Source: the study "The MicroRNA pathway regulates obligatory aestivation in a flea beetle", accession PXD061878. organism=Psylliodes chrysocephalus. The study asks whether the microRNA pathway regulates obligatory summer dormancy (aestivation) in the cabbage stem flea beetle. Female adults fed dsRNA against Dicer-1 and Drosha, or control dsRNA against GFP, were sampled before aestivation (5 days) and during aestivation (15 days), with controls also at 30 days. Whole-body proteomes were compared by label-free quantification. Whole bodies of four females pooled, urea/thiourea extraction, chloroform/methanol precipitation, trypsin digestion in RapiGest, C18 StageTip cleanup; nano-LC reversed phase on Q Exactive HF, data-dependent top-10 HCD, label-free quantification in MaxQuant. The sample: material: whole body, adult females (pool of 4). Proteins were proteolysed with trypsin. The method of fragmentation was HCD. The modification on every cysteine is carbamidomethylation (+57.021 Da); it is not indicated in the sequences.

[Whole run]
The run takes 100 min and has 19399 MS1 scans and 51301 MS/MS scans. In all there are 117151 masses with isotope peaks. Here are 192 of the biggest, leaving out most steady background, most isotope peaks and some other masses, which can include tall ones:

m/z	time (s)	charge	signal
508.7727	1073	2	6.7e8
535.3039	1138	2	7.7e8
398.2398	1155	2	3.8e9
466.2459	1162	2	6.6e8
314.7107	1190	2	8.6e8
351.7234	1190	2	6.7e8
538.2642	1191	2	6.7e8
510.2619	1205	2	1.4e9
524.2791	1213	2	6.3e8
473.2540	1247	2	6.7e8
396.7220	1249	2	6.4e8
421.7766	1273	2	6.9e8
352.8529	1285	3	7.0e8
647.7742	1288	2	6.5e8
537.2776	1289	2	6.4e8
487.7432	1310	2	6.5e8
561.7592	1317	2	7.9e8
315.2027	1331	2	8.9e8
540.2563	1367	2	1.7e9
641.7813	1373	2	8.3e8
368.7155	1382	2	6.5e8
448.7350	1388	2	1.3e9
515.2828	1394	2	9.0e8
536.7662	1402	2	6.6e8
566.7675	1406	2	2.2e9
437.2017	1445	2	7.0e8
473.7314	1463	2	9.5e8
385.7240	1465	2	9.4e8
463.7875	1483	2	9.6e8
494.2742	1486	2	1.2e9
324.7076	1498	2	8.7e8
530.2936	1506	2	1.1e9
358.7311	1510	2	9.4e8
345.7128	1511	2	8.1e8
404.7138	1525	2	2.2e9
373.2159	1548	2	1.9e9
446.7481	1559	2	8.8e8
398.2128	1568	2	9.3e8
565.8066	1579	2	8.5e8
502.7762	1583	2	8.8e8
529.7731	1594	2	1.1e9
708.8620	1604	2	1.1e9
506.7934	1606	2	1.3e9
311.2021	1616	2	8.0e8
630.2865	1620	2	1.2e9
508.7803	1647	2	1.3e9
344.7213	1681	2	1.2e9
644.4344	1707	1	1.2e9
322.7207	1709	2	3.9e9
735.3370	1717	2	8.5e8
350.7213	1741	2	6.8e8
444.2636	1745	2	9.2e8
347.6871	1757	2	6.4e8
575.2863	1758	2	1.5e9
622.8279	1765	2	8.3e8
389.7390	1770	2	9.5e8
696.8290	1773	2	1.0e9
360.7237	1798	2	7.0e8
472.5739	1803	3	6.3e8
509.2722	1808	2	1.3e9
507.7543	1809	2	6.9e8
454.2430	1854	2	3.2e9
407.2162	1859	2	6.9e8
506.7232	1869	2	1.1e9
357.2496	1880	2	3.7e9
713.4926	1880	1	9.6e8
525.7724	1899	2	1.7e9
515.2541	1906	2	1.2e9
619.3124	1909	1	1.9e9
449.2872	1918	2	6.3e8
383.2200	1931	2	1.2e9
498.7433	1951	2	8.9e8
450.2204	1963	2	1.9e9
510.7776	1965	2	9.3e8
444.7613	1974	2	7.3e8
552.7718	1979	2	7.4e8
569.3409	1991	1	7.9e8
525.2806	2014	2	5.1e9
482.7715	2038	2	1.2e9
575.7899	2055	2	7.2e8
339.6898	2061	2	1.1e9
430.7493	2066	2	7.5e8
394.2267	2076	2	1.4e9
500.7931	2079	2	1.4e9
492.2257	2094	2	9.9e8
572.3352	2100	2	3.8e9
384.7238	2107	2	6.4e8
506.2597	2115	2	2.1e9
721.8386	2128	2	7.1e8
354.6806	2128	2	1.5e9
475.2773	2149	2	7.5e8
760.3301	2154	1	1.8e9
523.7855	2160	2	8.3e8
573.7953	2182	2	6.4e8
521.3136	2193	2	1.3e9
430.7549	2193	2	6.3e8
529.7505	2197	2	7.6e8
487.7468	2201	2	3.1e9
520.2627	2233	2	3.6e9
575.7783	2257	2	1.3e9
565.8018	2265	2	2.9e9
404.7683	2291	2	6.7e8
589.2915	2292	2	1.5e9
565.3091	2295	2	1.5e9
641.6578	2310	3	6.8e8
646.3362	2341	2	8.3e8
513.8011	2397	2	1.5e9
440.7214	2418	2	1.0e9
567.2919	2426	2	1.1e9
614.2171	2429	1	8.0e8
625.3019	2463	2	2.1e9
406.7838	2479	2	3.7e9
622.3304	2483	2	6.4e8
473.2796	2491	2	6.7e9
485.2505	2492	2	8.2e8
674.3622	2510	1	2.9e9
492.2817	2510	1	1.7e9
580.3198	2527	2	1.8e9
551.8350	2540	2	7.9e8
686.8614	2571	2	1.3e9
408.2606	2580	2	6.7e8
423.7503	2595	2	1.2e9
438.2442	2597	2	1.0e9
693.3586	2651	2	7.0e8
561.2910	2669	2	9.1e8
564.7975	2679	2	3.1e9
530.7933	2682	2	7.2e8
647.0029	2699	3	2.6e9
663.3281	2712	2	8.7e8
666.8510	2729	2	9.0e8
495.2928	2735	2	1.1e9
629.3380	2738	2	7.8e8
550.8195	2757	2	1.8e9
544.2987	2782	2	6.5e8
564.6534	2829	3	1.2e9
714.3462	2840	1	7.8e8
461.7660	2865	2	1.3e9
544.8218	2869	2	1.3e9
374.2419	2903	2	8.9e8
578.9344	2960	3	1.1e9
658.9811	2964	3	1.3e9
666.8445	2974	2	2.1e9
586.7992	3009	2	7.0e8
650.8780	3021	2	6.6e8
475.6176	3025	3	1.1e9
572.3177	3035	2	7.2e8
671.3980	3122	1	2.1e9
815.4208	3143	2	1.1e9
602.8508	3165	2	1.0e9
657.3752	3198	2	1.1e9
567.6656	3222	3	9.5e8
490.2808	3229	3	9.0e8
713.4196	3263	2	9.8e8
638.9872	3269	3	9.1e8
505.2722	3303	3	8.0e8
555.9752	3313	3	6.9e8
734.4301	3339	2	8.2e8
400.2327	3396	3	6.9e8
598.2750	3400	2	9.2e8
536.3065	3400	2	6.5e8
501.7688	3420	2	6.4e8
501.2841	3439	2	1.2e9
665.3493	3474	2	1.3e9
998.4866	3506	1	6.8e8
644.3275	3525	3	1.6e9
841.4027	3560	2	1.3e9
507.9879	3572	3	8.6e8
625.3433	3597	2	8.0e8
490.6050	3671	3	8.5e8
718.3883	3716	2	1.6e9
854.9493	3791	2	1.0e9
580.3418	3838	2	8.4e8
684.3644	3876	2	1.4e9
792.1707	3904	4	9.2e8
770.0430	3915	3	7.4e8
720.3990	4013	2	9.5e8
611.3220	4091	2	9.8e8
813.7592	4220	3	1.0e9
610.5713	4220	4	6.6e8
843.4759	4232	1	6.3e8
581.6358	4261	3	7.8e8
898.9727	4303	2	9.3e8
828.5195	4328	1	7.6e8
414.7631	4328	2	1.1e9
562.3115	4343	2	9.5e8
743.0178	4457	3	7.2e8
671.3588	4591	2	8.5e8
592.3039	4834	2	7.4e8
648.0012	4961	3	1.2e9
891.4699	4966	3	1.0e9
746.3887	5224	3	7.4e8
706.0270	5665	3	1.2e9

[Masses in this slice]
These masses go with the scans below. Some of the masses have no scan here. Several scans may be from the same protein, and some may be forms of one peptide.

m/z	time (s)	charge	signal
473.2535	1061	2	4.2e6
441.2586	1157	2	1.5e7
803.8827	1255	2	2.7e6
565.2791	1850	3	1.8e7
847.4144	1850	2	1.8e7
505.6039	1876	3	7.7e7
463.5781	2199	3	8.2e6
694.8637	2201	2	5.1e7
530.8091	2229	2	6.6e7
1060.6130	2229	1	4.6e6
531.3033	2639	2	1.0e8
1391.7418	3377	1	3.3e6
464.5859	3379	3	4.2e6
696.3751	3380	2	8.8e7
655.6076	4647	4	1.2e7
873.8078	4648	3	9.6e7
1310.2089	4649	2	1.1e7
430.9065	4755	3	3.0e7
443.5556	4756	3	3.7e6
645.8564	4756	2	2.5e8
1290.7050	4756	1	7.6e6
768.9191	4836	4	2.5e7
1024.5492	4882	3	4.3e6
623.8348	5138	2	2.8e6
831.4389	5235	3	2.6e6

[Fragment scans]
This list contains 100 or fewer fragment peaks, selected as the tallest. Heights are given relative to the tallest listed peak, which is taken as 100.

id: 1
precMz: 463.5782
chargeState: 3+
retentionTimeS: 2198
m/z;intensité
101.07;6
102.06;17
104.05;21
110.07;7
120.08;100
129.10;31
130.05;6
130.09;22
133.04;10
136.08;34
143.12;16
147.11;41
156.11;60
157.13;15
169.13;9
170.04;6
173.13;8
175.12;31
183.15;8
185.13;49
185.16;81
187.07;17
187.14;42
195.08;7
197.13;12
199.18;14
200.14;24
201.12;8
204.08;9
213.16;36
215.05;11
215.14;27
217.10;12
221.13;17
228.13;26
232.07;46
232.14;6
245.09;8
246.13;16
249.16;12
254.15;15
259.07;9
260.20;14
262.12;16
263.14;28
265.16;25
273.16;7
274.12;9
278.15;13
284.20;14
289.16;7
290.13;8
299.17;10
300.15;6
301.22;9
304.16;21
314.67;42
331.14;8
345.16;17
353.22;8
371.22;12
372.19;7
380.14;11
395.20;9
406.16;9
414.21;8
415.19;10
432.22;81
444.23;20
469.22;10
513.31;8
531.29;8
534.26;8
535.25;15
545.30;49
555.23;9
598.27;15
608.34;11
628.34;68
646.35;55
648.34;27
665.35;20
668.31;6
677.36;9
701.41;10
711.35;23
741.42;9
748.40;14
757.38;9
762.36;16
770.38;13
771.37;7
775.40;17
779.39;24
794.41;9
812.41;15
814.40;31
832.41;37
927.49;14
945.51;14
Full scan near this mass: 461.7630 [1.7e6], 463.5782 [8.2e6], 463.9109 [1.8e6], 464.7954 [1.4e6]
Suggested sequence: VIACIGETLQER, high
Protein: Triosephosphate isomerase (PSYICH_LOCUS10982, A0A9P0GCX0)
Fragment annotation: y1 175.12, y2 304.16, y3 432.22, y4 545.30, y4++ 273.16, y5 646.35, y6 775.40, y7 832.41, y8 945.51, b2 213.16, b3 284.20, b4 444.23, y3-H2O 414.21, y3-NH3 415.19, y5-H2O 628.34, y5-H2O++ 314.67, y6-H2O 757.38, y7-H2O 814.40, y8-H2O 927.49, a2 185.16, int(IGE) 300.15, int(CIG) 331.14, int(IAC) 345.16, imm Q 101.07, imm E 102.06, imm C(cam) 133.04

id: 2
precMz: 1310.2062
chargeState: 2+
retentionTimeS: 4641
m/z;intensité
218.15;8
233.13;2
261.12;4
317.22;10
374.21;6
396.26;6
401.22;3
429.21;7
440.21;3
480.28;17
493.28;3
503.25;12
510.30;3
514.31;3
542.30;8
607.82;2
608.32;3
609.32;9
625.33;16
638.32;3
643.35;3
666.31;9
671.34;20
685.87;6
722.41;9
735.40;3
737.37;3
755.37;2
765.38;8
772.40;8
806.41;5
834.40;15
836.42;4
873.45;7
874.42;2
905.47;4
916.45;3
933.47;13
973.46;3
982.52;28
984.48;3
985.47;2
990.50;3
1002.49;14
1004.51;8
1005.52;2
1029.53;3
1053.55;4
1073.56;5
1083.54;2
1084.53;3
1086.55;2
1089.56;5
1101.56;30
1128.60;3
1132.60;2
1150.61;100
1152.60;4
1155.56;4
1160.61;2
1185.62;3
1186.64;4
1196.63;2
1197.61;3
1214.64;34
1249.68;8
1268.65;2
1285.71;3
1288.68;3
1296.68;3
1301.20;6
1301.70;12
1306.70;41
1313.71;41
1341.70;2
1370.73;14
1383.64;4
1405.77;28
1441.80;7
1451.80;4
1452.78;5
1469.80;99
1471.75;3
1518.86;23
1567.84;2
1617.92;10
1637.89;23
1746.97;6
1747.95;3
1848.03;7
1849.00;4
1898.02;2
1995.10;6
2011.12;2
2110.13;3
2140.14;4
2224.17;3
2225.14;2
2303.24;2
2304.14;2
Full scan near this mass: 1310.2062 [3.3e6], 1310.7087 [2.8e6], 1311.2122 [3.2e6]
Suggested sequence: KGPINDFTEVIVGVPAPYLEYVAK, high
Protein: Triosephosphate isomerase (PSYICH_LOCUS10982, A0A9P0GCX0)
Fragment annotation: y2 218.15, y3 317.22, y4 480.28, y5 609.32, y6 722.41, y8 982.52, y9 1053.55, y10 1150.61, y11 1249.68, y12 1306.70, y13 1405.77, y14 1518.86, y15 1617.92, y16 1746.97, y17 1848.03, y18 1995.10, y19 2110.13, y20 2224.17, b4 396.26, b5 510.30, b6 625.33, b7 772.40, b8 873.45, b9 1002.49, b10 1101.56, b11 1214.64, b12 1313.71, b13 1370.73, b13++ 685.87, b14 1469.80, b14++ 735.40, b16 1637.89, b18 1898.02, b20 2140.14, y10-H2O 1132.60, y12-H2O 1288.68, y21-NH3++ 1160.61, b5-NH3 493.28, b7-NH3 755.37, b9-H2O 984.48, b9-NH3 985.47, b10-H2O 1083.54, b10-NH3 1084.53, b11-H2O 1196.63, b11-NH3 1197.61, b12-NH3 1296.68, b14-H2O 1451.80, b14-NH3 1452.78, a10 1073.56, a11 1186.64, a12 1285.71, a14 1441.80, prec-H2O++ 1301.20, prec-NH3++ 1301.70, int(PY-CO) 233.13, int(PY) 261.12, int(PYL) 374.21, int(PAPY) 429.21, int(PIND) 440.21, int(PYLE) 503.25, int(PAPYL) 542.30, int(PYLEY) 666.31, int(PAPYLE) 671.34, int(PYLEYV) 765.38

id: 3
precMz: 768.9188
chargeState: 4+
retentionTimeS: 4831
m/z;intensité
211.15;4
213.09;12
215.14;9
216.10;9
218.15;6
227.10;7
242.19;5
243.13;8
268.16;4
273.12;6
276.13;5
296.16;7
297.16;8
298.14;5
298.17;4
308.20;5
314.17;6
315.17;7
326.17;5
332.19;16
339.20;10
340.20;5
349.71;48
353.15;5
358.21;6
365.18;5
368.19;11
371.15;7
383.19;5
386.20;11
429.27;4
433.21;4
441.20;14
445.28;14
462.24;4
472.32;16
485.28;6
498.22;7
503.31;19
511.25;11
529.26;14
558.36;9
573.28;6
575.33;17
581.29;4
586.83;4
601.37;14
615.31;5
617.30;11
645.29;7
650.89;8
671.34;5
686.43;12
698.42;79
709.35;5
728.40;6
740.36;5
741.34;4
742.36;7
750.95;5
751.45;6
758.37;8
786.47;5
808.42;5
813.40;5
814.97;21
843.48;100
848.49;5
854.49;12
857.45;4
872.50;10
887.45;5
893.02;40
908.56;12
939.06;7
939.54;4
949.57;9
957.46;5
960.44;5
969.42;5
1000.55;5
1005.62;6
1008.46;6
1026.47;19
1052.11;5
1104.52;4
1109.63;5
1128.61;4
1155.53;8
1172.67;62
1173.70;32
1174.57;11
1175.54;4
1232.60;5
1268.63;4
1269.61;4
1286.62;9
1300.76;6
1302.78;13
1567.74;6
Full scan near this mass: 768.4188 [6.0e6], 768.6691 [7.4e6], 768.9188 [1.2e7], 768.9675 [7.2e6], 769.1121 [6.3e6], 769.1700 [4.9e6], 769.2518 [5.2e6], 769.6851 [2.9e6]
Suggested sequence: ELASQPDIDGFLVGGASLKPEFIQIINAK picked at isotope +2, high
Protein: Triosephosphate isomerase (PSYICH_LOCUS10982, A0A9P0GCX0)
Fragment annotation: y2 218.15, y3 332.19, y4 445.28, y5 558.36, y6 686.43, y10 1172.67, y11 1300.76, y11++ 650.89, y13++ 750.95, y14++ 786.47, y15++ 814.97, y16++ 843.48, y17++ 893.02, y18++ 949.57, b2 243.13, b3 314.17, b5 529.26, b7 741.34, b10 1026.47, b12 1286.62, y3-NH3 315.17, y12-H2O++ 698.42, b3-H2O 296.16, b5-H2O 511.25, b10-H2O 1008.46, b11-H2O 1155.53, b12-H2O 1268.63, b12-NH3 1269.61, a2 215.14, int(PD) 213.09, int(SQ) 216.10, int(PE) 227.10, int(LK) 242.19, int(GGAS) 273.12, int(PDI) 326.17, int(IDGF) 433.21, int(PDID) 441.20, int(PDIDG) 498.22, int(PDIDGF) 645.29, int(PEFIQI) 728.40, y13++ 13C 751.45

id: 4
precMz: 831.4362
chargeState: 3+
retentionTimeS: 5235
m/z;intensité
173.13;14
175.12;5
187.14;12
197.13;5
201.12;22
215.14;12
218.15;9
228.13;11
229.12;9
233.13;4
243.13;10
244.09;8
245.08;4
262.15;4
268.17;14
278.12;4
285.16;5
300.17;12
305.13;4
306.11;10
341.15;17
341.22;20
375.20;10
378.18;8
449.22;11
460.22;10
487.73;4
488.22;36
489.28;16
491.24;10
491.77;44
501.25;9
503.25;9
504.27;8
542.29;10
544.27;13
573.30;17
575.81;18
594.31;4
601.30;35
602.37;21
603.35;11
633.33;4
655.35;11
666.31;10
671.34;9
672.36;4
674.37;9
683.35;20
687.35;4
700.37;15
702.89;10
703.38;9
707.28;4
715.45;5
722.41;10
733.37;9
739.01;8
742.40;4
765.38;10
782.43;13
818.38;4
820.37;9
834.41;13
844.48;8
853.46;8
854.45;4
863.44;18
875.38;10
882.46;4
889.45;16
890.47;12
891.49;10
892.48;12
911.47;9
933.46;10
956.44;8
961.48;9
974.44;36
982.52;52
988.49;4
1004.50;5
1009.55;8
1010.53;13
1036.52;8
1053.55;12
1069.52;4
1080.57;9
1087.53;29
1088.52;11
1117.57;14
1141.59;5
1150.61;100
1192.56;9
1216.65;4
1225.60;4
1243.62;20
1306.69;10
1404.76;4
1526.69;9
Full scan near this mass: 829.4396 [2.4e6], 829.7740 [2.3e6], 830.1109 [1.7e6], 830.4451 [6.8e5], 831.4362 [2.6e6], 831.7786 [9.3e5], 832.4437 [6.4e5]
Compared with scan 2, this peptide measures about 127.11 Da lighter. Recurring here: that scan's y2, y6, y8, y9, y10 and y12. Moved by the same mass: scan 2's b9 to 875.38 (b8 here), b10 to 974.44 (b9 here), b11 to 1087.53 (b10 here), b13 to 1243.62 (b12 here).
Suggested sequence: GPIN[+0.9840]DFTEVIVGVPAPYLEYVAK, fairly high
Protein: Triosephosphate isomerase (PSYICH_LOCUS10982, A0A9P0GCX0)
Fragment annotation: y2 218.15, y6 722.41, y8 982.52, y8++ 491.77, y9 1053.55, y10 1150.61, y10++ 575.81, y12 1306.69, y13++ 703.38, b3 268.17, b8 875.38, b9 974.44, b10 1087.53, b12 1243.62, y2-NH3 201.12, y9-NH3 1036.52, b9-H2O 956.44, b10-H2O 1069.52, b12-H2O 1225.60, int(PYLE) 503.25, int(PYLEY) 666.31, int(PAPYLE) 671.34, int(PYLEYV) 765.38

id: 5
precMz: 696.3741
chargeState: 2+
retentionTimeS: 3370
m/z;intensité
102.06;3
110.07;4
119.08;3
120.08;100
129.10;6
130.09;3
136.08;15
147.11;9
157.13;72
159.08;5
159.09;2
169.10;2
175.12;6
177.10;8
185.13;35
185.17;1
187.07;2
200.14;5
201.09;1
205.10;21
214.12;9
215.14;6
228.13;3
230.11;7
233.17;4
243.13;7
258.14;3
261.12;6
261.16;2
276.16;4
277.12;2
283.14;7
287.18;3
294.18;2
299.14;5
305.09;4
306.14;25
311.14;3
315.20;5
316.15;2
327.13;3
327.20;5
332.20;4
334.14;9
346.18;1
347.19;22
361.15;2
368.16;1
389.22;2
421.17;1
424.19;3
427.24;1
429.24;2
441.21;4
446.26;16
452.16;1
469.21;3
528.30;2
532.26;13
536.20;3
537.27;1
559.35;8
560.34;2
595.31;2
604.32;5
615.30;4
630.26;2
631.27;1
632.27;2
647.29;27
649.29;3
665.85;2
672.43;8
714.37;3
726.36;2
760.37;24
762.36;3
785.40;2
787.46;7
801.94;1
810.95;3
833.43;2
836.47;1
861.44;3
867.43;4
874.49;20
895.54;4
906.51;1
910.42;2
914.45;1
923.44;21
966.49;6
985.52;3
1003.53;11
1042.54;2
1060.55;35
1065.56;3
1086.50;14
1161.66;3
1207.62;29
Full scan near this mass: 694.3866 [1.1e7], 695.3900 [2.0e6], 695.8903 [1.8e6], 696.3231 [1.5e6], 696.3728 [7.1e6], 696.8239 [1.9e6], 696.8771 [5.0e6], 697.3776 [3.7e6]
Suggested sequence: AIFGESDLLVAEK, high
Protein: Triosephosphate isomerase (PSYICH_LOCUS10982, A0A9P0GCX0)
Fragment annotation: y1 147.11, y2 276.16, y3 347.19, y4 446.26, y5 559.35, y6 672.43, y7 787.46, y8 874.49, y9 1003.53, y10 1060.55, y11 1207.62, y11++ 604.32, b2 185.13, b3 332.20, b4 389.22, y1-H2O 129.10, y1-NH3 130.09, y2-H2O 258.14, y4-NH3 429.24, y9-H2O 985.52, y10-H2O 1042.54, y11-H2O++ 595.31, a2 157.13, int(GE-CO) 159.08, int(FG-CO) 177.10, int(GE) 187.07, int(AE) 201.09, int(FG) 205.10, int(IF-CO) 233.17, int(IF) 261.16, int(SDL) 316.15, int(FGE) 334.14, int(FGES) 421.17, imm E 102.06, imm F 120.08

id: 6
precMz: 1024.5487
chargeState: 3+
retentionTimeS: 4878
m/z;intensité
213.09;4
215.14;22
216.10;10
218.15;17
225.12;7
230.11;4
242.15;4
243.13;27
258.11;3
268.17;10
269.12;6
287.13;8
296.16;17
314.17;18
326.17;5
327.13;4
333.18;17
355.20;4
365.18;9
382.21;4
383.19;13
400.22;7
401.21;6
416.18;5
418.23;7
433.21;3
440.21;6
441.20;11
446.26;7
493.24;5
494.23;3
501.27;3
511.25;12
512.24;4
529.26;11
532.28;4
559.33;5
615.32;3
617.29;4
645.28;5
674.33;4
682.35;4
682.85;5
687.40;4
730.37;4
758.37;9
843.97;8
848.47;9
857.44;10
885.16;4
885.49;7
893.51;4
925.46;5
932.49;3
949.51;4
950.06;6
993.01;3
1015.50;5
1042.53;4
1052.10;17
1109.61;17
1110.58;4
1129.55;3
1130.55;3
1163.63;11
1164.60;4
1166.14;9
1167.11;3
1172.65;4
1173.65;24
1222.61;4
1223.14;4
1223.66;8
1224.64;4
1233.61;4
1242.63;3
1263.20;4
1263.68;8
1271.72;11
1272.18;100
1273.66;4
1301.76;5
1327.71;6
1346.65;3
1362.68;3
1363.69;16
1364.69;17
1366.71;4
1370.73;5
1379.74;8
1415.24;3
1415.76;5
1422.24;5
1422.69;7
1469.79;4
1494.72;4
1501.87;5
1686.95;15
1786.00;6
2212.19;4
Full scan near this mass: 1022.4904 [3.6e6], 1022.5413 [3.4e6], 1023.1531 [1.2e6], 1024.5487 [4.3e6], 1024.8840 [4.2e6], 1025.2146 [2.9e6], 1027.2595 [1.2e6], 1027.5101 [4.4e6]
Suggested sequence: ELASQPDIDGFLVGGASLKPEFIQIIN[+0.9840]AK, high
Protein: Triosephosphate isomerase (PSYICH_LOCUS10982, A0A9P0GCX0)
Fragment annotation: y2 218.15, y3 333.18, y4 446.26, y5 559.33, y6 687.40, y10 1173.65, y11 1301.76, y13 1501.87, y16 1686.95, y16++ 843.97, y17 1786.00, y17++ 893.51, y18++ 950.06, y20++ 1052.10, y21++ 1109.61, y22++ 1166.14, y23++ 1223.66, y24++ 1272.18, y26++ 1379.74, y27++ 1415.24, b2 243.13, b3 314.17, b4 401.21, b5 529.26, y24-H2O++ 1263.20, y24-NH3++ 1263.68, y25-NH3++ 1327.71, y26-H2O++ 1370.73, b2-H2O 225.12, b3-H2O 296.16, b4-H2O 383.19, b5-H2O 511.25, b5-NH3 512.24, a2 215.14, a5 501.27, int(PD) 213.09, int(SQ) 216.10, int(IQ) 242.15, int(ASQ-H2O) 269.12, int(ASQ) 287.13, int(PDI) 326.17, int(KPE) 355.20, int(LASQ) 400.22, int(IDGF) 433.21, int(PDID) 441.20, int(PEFIQ) 615.32

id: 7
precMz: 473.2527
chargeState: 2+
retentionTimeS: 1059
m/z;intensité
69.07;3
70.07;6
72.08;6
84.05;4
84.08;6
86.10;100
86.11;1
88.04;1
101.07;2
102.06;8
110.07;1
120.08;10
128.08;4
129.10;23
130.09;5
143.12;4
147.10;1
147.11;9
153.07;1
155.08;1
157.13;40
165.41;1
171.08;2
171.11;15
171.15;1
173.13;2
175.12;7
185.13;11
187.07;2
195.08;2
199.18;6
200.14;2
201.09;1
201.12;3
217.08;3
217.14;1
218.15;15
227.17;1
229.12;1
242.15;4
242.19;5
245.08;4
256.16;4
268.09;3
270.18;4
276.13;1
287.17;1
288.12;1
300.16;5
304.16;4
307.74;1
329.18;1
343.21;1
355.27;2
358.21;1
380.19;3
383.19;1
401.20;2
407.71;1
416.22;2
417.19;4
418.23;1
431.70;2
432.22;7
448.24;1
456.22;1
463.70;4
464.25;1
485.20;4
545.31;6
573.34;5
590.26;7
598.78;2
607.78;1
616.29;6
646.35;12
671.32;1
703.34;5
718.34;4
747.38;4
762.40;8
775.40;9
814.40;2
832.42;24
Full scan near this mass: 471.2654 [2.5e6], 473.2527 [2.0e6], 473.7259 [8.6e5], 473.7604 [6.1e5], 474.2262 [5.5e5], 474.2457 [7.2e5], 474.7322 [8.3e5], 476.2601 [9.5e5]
Compared with scan 1, this peptide measures about 443.22 Da lighter. Shared peaks include scan 1's y1, y2, y3, y4, y5, y6 and y7.
Suggested sequence: IGETLQER, high
Protein: Triosephosphate isomerase (PSYICH_LOCUS10982, A0A9P0GCX0)
Fragment annotation: y1 175.12, y2 304.16, y3 432.22, y4 545.31, y5 646.35, y6 775.40, y7 832.42, b2 171.11, b3 300.16, b4 401.20, y7-H2O 814.40, y7-H2O++ 407.71, b4-H2O 383.19, a2 143.12, prec-H2O++ 464.25, int(GE) 187.07, int(LQ) 242.15, int(GET) 288.12, imm E-H2O 84.05, imm L/I 86.10, imm Q 101.07, imm E 102.06

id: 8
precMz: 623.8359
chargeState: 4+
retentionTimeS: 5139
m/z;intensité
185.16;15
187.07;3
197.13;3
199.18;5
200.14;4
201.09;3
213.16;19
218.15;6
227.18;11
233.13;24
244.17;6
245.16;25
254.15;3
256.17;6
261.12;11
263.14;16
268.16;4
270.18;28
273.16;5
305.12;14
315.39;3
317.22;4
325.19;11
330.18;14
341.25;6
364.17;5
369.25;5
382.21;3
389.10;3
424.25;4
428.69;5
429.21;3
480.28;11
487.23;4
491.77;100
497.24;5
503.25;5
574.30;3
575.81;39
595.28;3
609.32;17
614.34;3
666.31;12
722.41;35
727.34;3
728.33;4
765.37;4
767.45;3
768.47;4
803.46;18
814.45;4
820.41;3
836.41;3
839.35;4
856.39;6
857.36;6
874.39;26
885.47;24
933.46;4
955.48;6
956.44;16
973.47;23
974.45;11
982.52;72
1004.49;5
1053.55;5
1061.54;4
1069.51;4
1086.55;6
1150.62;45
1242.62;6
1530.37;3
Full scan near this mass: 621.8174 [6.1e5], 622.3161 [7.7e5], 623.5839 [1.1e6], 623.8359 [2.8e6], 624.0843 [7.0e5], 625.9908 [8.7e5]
Suggested sequence: GPINDFTEVIVGVPAPYLEYVAK picked at isotope +1, high
Protein: Triosephosphate isomerase (PSYICH_LOCUS10982, A0A9P0GCX0)
Fragment annotation: y2 218.15, y3 317.22, y4 480.28, y5 609.32, y6 722.41, y7 885.47, y8 982.52, y8++ 491.77, y9 1053.55, y10 1150.62, y10++ 575.81, b3 268.16, b4 382.21, b5 497.24, b8 874.39, b9 973.47, b10 1086.55, b12 1242.62, y2-H2O 200.14, b7-H2O 727.34, b7-NH3 728.33, b8-H2O 856.39, b8-NH3 857.36, b9-NH3 956.44, b10-NH3 1069.51, int(VI-CO) 185.16, int(VP) 197.13, int(VI) 213.16, int(PY-CO) 233.13, int(GVP) 254.15, int(VGV) 256.17, int(PY) 261.12, int(YV) 263.14, int(IVG) 270.18, int(PIN) 325.19, int(VIVG) 369.25, int(PAPY) 429.21, int(PYLE) 503.25, int(PYLEY) 666.31

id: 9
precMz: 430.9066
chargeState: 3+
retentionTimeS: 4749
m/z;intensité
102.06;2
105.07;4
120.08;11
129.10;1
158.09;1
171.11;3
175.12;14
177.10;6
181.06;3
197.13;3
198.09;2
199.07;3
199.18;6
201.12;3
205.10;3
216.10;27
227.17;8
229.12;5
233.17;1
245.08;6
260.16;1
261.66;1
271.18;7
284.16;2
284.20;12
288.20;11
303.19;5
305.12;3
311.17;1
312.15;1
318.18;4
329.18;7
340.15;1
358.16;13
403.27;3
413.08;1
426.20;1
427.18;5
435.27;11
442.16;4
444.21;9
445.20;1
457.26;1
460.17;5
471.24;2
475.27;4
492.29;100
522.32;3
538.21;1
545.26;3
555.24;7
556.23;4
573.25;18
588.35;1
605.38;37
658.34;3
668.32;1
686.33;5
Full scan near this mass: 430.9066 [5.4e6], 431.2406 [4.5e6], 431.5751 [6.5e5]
Suggested sequence: SQIDEILGFLR, high
Protein: Triosephosphate isomerase (PSYICH_LOCUS10982, A0A9P0GCX0)
Fragment annotation: y1 175.12, y2 288.20, y3 435.27, y4 492.29, y5 605.38, y5++ 303.19, b2 216.10, b3 329.18, b4 444.21, b5 573.25, b6 686.33, y1-NH3 158.09, y2-NH3 271.18, y4-NH3 475.27, y5-NH3 588.35, b2-H2O 198.09, b2-NH3 199.07, b3-H2O 311.17, b3-NH3 312.15, b4-H2O 426.20, b4-NH3 427.18, b5-H2O 555.24, b5-NH3 556.23, b6-H2O 668.32, a5 545.26, a6 658.34, int(LG) 171.11, int(GF-CO) 177.10, int(IL-CO) 199.18, int(ID-CO) 201.12, int(GF) 205.10, int(IL) 227.17, int(ID) 229.12, int(DE) 245.08, int(ILG) 284.20, int(LGF) 318.18, int(IDE-H2O) 340.15, int(IDE) 358.16, int(IDEI) 471.24, imm E 102.06, imm F 120.08

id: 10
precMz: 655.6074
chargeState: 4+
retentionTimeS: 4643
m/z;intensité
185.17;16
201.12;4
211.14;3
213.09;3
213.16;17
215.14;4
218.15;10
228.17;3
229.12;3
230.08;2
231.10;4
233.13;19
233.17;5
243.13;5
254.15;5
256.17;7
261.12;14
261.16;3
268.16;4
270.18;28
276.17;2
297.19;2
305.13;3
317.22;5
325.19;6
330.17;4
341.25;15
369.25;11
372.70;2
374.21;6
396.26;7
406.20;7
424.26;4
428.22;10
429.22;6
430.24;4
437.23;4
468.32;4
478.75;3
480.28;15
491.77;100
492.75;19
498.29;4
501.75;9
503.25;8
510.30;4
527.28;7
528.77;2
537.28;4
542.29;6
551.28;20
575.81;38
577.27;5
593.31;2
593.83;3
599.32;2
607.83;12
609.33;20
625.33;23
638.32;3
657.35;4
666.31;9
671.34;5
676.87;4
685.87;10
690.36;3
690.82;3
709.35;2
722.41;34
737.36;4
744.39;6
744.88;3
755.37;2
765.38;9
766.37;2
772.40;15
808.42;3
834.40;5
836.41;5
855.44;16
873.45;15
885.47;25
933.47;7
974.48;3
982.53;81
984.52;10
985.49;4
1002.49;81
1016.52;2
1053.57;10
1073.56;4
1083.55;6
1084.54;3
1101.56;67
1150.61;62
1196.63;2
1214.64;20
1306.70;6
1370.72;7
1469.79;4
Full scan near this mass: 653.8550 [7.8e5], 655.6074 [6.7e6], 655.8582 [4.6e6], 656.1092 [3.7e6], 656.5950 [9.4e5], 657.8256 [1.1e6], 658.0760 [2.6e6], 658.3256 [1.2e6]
The same neutral mass as scan 2, at another charge and at about the same time. Shared peaks include that scan's y3, y4, y5, y6, y8, y9, y10 and y12.
Suggested sequence: KGPINDFTEVIVGVPAPYLEYVAK, high
Protein: Triosephosphate isomerase (PSYICH_LOCUS10982, A0A9P0GCX0)
Fragment annotation: y2 218.15, y3 317.22, y4 480.28, y5 609.33, y6 722.41, y7 885.47, y8 982.53, y8++ 491.77, y9 1053.57, y9++ 527.28, y10 1150.61, y10++ 575.81, y12 1306.70, b4 396.26, b5 510.30, b6 625.33, b7 772.40, b8 873.45, b8++ 437.23, b9 1002.49, b9++ 501.75, b10 1101.56, b10++ 551.28, b11 1214.64, b11++ 607.83, b12++ 657.35, b13 1370.72, b13++ 685.87, b14 1469.79, y2-NH3 201.12, b7-NH3 755.37, b8-H2O 855.44, b8-H2O++ 428.22, b9-H2O++ 492.75, b10-H2O 1083.55, b10-NH3 1084.54, b11-H2O 1196.63, b13-H2O++ 676.87, a10 1073.56, int(VI-CO) 185.17, int(PI) 211.14, int(TE-H2O) 213.09, int(VI) 213.16, int(LE-CO) 215.14, int(EV) 229.12, int(ND) 230.08, int(TE) 231.10, int(PY-CO) 233.13, int(LE) 243.13, int(GVP) 254.15, int(VGV) 256.17, int(PY) 261.12, int(GPI) 268.16, int(IVG) 270.18, int(PIN) 325.19, int(TEV) 330.17, int(VIVG) 369.25, int(PYL) 374.21, int(YLE) 406.20, int(PAPY) 429.22, int(PYLE) 503.25, int(PYLEY) 666.31, int(PAPYLE) 671.34, int(PYLEYV) 765.38

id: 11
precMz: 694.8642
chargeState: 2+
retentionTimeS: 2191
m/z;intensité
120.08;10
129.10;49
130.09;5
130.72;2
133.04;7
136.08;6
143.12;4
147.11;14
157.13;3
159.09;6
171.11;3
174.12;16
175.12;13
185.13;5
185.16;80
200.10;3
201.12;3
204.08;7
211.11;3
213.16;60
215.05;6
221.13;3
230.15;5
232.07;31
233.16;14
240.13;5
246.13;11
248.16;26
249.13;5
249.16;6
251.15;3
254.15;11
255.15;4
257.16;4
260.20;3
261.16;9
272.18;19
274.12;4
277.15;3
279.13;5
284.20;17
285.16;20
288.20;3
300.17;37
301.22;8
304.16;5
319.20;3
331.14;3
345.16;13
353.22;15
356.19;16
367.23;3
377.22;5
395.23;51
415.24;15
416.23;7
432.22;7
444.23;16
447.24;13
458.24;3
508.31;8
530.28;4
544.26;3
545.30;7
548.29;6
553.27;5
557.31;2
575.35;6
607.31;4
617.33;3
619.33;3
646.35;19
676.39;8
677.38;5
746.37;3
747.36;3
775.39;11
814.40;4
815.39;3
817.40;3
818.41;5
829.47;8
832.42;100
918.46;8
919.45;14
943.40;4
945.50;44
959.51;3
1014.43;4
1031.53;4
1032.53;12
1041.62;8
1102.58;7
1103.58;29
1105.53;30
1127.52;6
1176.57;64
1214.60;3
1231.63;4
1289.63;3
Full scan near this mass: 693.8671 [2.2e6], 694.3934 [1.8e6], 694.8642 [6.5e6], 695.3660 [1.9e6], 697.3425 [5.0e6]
The same neutral mass as scan 1, at another charge and at about the same time. The peaks in common include scan 1's y1, y2, y3, y4, y5, y6, y7 and y8.
Suggested sequence: VIACIGETLQER, high
Protein: Triosephosphate isomerase (PSYICH_LOCUS10982, A0A9P0GCX0)
Fragment annotation: y1 175.12, y2 304.16, y3 432.22, y4 545.30, y5 646.35, y6 775.39, y7 832.42, y8 945.50, y9 1105.53, y9++ 553.27, y10 1176.57, b2 213.16, b3 284.20, b4 444.23, b5 557.31, b11 1214.60, y7-H2O 814.40, y7-NH3 815.39, y9-H2O++ 544.26, a2 185.16, a4 416.23, int(IG-CO) 143.12, int(IA-CO) 157.13, int(IG) 171.11, int(IA) 185.13, int(AC-CO) 204.08, int(AC) 232.07, int(CI-CO) 246.13, int(CI) 274.12, int(CIG) 331.14, int(IAC) 345.16, int(IACI) 458.24, imm C(cam) 133.04

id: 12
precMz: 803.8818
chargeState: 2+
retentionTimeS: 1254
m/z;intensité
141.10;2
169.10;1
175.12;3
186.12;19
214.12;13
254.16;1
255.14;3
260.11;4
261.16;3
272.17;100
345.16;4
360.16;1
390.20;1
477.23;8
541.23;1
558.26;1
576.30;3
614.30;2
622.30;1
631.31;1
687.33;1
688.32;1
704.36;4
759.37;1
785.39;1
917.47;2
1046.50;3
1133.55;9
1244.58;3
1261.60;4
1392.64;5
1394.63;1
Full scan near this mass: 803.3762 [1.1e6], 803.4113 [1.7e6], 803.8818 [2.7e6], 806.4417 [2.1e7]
Suggested sequence: none found

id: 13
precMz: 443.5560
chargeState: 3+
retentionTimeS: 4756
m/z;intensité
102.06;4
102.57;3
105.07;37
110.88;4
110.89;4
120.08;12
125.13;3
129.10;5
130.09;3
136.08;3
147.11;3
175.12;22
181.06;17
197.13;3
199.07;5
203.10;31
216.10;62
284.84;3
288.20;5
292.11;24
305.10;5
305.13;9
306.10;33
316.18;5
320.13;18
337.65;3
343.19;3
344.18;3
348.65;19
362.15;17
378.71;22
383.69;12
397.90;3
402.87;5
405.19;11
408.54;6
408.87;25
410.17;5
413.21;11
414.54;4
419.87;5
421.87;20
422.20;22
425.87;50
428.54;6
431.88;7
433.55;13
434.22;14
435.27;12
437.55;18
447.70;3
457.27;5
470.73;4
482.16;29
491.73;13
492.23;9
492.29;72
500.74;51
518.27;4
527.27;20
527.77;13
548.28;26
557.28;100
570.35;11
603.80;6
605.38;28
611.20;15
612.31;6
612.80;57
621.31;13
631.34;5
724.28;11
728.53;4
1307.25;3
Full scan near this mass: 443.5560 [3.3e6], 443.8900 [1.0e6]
Relative to scan 9, the neutral mass is about 37.95 Da heavier. Shared peaks include scan 9's b2, y1, y2, y3, y4 and y5. Moved by the same mass: scan 9's b4 to 482.16, b5 to 611.20, b6 to 724.28.
Suggested sequence: SQIDEILGFLR and a calcium ion in place of two protons (+37.947 Da), position not fixed by the fragments, fairly high
Protein: Triosephosphate isomerase (PSYICH_LOCUS10982, A0A9P0GCX0)
Fragment annotation: y1 175.12, y2 288.20, y3 435.27, y4 492.29, y5 605.38, y8++ 500.74, y9++ 557.28, y10++ 621.31, y10+++ 414.54, b2 216.10, b4 482.16, b5 611.20, b6 724.28, y8-H2O++ 491.73, y8-NH3++ 492.23, y9-H2O++ 548.28, y10-H2O++ 612.31, y10-NH3++ 612.80, b2-NH3 199.07, prec-H2O+++ 437.55, imm E 102.06, imm F 120.08

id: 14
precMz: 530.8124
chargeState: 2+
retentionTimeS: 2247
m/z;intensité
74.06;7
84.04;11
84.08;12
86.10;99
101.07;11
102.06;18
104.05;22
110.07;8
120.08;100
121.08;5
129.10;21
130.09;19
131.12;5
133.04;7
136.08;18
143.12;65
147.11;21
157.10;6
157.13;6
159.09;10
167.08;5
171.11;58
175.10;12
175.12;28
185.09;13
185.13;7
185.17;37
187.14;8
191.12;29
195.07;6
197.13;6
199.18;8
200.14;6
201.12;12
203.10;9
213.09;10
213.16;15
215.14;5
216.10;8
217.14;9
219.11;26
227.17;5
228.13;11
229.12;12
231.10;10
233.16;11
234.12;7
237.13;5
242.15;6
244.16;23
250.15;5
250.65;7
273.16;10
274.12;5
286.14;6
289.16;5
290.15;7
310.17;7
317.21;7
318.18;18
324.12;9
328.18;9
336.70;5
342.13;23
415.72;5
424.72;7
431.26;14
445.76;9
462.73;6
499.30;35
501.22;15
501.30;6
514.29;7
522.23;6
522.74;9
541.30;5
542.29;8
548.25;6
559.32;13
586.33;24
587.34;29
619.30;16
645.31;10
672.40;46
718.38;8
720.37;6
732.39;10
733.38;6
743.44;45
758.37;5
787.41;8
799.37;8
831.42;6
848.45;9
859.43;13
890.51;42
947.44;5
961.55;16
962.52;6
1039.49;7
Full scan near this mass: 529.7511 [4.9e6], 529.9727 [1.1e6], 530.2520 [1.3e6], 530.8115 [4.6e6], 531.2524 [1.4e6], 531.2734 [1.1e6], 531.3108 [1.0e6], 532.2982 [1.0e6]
Suggested sequence: VAFALQNGLK, high
Protein: Triosephosphate isomerase (PSYICH_LOCUS10982, A0A9P0GCX0)
Fragment annotation: y1 147.11, y3 317.21, y4 431.26, y5 559.32, y6 672.40, y6++ 336.70, y7 743.44, y8 890.51, y8++ 445.76, y9 961.55, b2 171.11, b3 318.18, y1-H2O 129.10, y1-NH3 130.09, y5-NH3 542.29, a2 143.12, imm Q-NH3 84.04, imm K-NH3 84.08, imm L/I 86.10, imm Q 101.07, imm F 120.08, imm F 13C 121.08

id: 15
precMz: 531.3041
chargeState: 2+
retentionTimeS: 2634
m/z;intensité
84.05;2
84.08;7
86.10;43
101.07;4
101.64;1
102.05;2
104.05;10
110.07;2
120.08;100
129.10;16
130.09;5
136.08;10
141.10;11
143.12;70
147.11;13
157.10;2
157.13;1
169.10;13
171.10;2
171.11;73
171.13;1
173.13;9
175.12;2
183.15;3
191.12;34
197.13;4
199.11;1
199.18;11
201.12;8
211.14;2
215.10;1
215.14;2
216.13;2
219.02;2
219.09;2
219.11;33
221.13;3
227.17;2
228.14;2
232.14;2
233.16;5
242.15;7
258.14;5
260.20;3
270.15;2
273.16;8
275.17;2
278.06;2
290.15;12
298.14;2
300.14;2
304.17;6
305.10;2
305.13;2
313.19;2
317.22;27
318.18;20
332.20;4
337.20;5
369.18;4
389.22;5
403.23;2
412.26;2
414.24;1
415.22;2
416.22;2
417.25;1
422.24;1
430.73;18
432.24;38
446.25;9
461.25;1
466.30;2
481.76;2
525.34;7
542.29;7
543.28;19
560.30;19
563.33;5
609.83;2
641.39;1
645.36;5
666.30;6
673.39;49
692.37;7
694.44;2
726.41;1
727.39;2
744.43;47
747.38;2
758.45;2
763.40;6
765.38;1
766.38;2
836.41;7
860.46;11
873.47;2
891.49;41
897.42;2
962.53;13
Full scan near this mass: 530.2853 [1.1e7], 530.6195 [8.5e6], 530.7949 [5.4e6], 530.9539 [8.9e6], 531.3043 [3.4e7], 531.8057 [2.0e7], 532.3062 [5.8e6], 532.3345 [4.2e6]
Relative to scan 14, the neutral mass is about 0.98 Da heavier. Recurring here: scan 14's b2, b3, y1 and y3. Moved by the same mass, divided by the ion's charge: that scan's y4 to 432.24, y5 to 560.30, y6 to 673.39, y6++ to 337.20, y7 to 744.43.
Suggested sequence: VAFALQN[+0.9840]GLK, high
Protein: Triosephosphate isomerase (PSYICH_LOCUS10982, A0A9P0GCX0)
Fragment annotation: y1 147.11, y2 260.20, y3 317.22, y4 432.24, y5 560.30, y6 673.39, y6++ 337.20, y7 744.43, y8 891.49, y8++ 446.25, y9 962.53, b2 171.11, b3 318.18, b4 389.22, y1-H2O 129.10, y1-NH3 130.09, y4-H2O 414.24, y4-NH3 415.22, y5-NH3 543.28, y7-NH3 727.39, a2 143.12, int(AF-CO) 191.12, int(AF) 219.11, int(LQ) 242.15, int(AFA) 290.15, int(ALQ) 313.19, int(FAL) 332.20, imm Q-NH3 84.05, imm K-NH3 84.08, imm L/I 86.10, imm Q 101.07, imm F 120.08

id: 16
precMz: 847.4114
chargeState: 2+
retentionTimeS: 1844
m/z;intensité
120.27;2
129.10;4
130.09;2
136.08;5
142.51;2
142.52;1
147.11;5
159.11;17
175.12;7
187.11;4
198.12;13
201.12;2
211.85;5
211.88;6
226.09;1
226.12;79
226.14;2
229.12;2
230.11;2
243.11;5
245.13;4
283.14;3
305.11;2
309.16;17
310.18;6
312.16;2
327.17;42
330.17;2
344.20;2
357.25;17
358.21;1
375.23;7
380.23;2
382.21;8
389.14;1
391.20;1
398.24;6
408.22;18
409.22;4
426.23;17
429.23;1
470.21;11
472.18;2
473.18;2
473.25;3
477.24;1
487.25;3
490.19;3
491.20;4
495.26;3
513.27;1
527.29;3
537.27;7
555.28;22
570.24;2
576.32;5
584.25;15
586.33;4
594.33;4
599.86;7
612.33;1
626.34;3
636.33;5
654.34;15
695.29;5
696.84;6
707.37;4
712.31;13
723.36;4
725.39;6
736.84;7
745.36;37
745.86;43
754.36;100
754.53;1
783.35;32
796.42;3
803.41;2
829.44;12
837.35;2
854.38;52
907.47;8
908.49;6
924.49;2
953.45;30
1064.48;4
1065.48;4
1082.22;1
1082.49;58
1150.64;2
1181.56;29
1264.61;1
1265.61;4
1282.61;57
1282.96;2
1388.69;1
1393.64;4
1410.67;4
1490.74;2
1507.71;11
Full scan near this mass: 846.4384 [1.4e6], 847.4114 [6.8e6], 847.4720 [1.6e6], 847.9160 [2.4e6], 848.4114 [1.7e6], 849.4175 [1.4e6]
Suggested sequence: SVPQTVEVAAQNCYK, high
Protein: Triosephosphate isomerase (PSYICH_LOCUS10982, A0A9P0GCX0)
Fragment annotation: y1 147.11, y3 470.21, y4 584.25, y5 712.31, y6 783.35, y7 854.38, y8 953.45, y9 1082.49, y10 1181.56, y11 1282.61, y12 1410.67, y13 1507.71, y13++ 754.36, b2 187.11, b5 513.27, b6 612.33, y1-H2O 129.10, y1-NH3 130.09, y5-NH3 695.29, y7-NH3 837.35, y9-H2O 1064.48, y11-H2O 1264.61, y12-NH3 1393.64, y12-H2O++ 696.84, y13-H2O++ 745.36, y13-NH3++ 745.86, b5-H2O 495.26, b6-H2O 594.33, b7-H2O 723.36, a2 159.11, int(PQ-CO) 198.12, int(TV) 201.12, int(PQ) 226.12, int(VE) 229.12, int(QT) 230.11, int(QN) 243.11, int(PQT-H2O) 309.16, int(TVE-H2O) 312.16, int(PQT) 327.17, int(TVE) 330.17, int(VPQT) 426.23, int(TVEV) 429.23, int(PQTVE) 555.28, int(PQTVEV) 654.34, imm Y 136.08, y9-H2O 13C 1065.48

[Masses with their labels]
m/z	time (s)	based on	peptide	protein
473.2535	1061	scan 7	IGETLQER	Triosephosphate isomerase (A0A9P0GCX0)
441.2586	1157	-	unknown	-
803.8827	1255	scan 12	unknown	-
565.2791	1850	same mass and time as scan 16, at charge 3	SVPQTVEVAAQNCYK	Triosephosphate isomerase (A0A9P0GCX0)
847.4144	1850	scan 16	SVPQTVEVAAQNCYK	Triosephosphate isomerase (A0A9P0GCX0)
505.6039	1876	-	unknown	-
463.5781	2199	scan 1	VIACIGETLQER	Triosephosphate isomerase (A0A9P0GCX0)
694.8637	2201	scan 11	VIACIGETLQER	Triosephosphate isomerase (A0A9P0GCX0)
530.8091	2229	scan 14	VAFALQNGLK	Triosephosphate isomerase (A0A9P0GCX0)
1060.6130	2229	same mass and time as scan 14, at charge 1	VAFALQNGLK	Triosephosphate isomerase (A0A9P0GCX0)
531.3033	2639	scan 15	VAFALQN[+0.9840]GLK	Triosephosphate isomerase (A0A9P0GCX0)
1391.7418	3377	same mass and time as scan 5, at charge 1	AIFGESDLLVAEK	Triosephosphate isomerase (A0A9P0GCX0)
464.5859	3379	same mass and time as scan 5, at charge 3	AIFGESDLLVAEK	Triosephosphate isomerase (A0A9P0GCX0)
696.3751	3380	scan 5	AIFGESDLLVAEK	Triosephosphate isomerase (A0A9P0GCX0)
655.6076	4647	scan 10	KGPINDFTEVIVGVPAPYLEYVAK	Triosephosphate isomerase (A0A9P0GCX0)
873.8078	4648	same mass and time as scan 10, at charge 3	KGPINDFTEVIVGVPAPYLEYVAK	Triosephosphate isomerase (A0A9P0GCX0)
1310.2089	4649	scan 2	KGPINDFTEVIVGVPAPYLEYVAK	Triosephosphate isomerase (A0A9P0GCX0)
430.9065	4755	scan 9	SQIDEILGFLR	Triosephosphate isomerase (A0A9P0GCX0)
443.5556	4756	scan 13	SQIDEILGFLR and a calcium ion in place of two protons (+37.947 Da), position not fixed by the fragments	Triosephosphate isomerase (A0A9P0GCX0)
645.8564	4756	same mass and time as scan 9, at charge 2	SQIDEILGFLR	Triosephosphate isomerase (A0A9P0GCX0)
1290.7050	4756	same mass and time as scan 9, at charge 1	SQIDEILGFLR	Triosephosphate isomerase (A0A9P0GCX0)
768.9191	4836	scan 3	ELASQPDIDGFLVGGASLKPEFIQIINAK picked at isotope +2	Triosephosphate isomerase (A0A9P0GCX0)
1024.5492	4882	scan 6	ELASQPDIDGFLVGGASLKPEFIQIIN[+0.9840]AK	Triosephosphate isomerase (A0A9P0GCX0)
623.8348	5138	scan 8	GPINDFTEVIVGVPAPYLEYVAK picked at isotope +1	Triosephosphate isomerase (A0A9P0GCX0)
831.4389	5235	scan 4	GPIN[+0.9840]DFTEVIVGVPAPYLEYVAK	Triosephosphate isomerase (A0A9P0GCX0)

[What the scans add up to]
- Scans 1, 2, 3, 4, 5, 6, 7, 8, 9, 10, 11, 13, 14, 15 and 16: 9 peptides of Triosephosphate isomerase (PSYICH_LOCUS10982, A0A9P0GCX0). These scans cover residues 24-73, 105-139 and 224-252 of its 253 residues.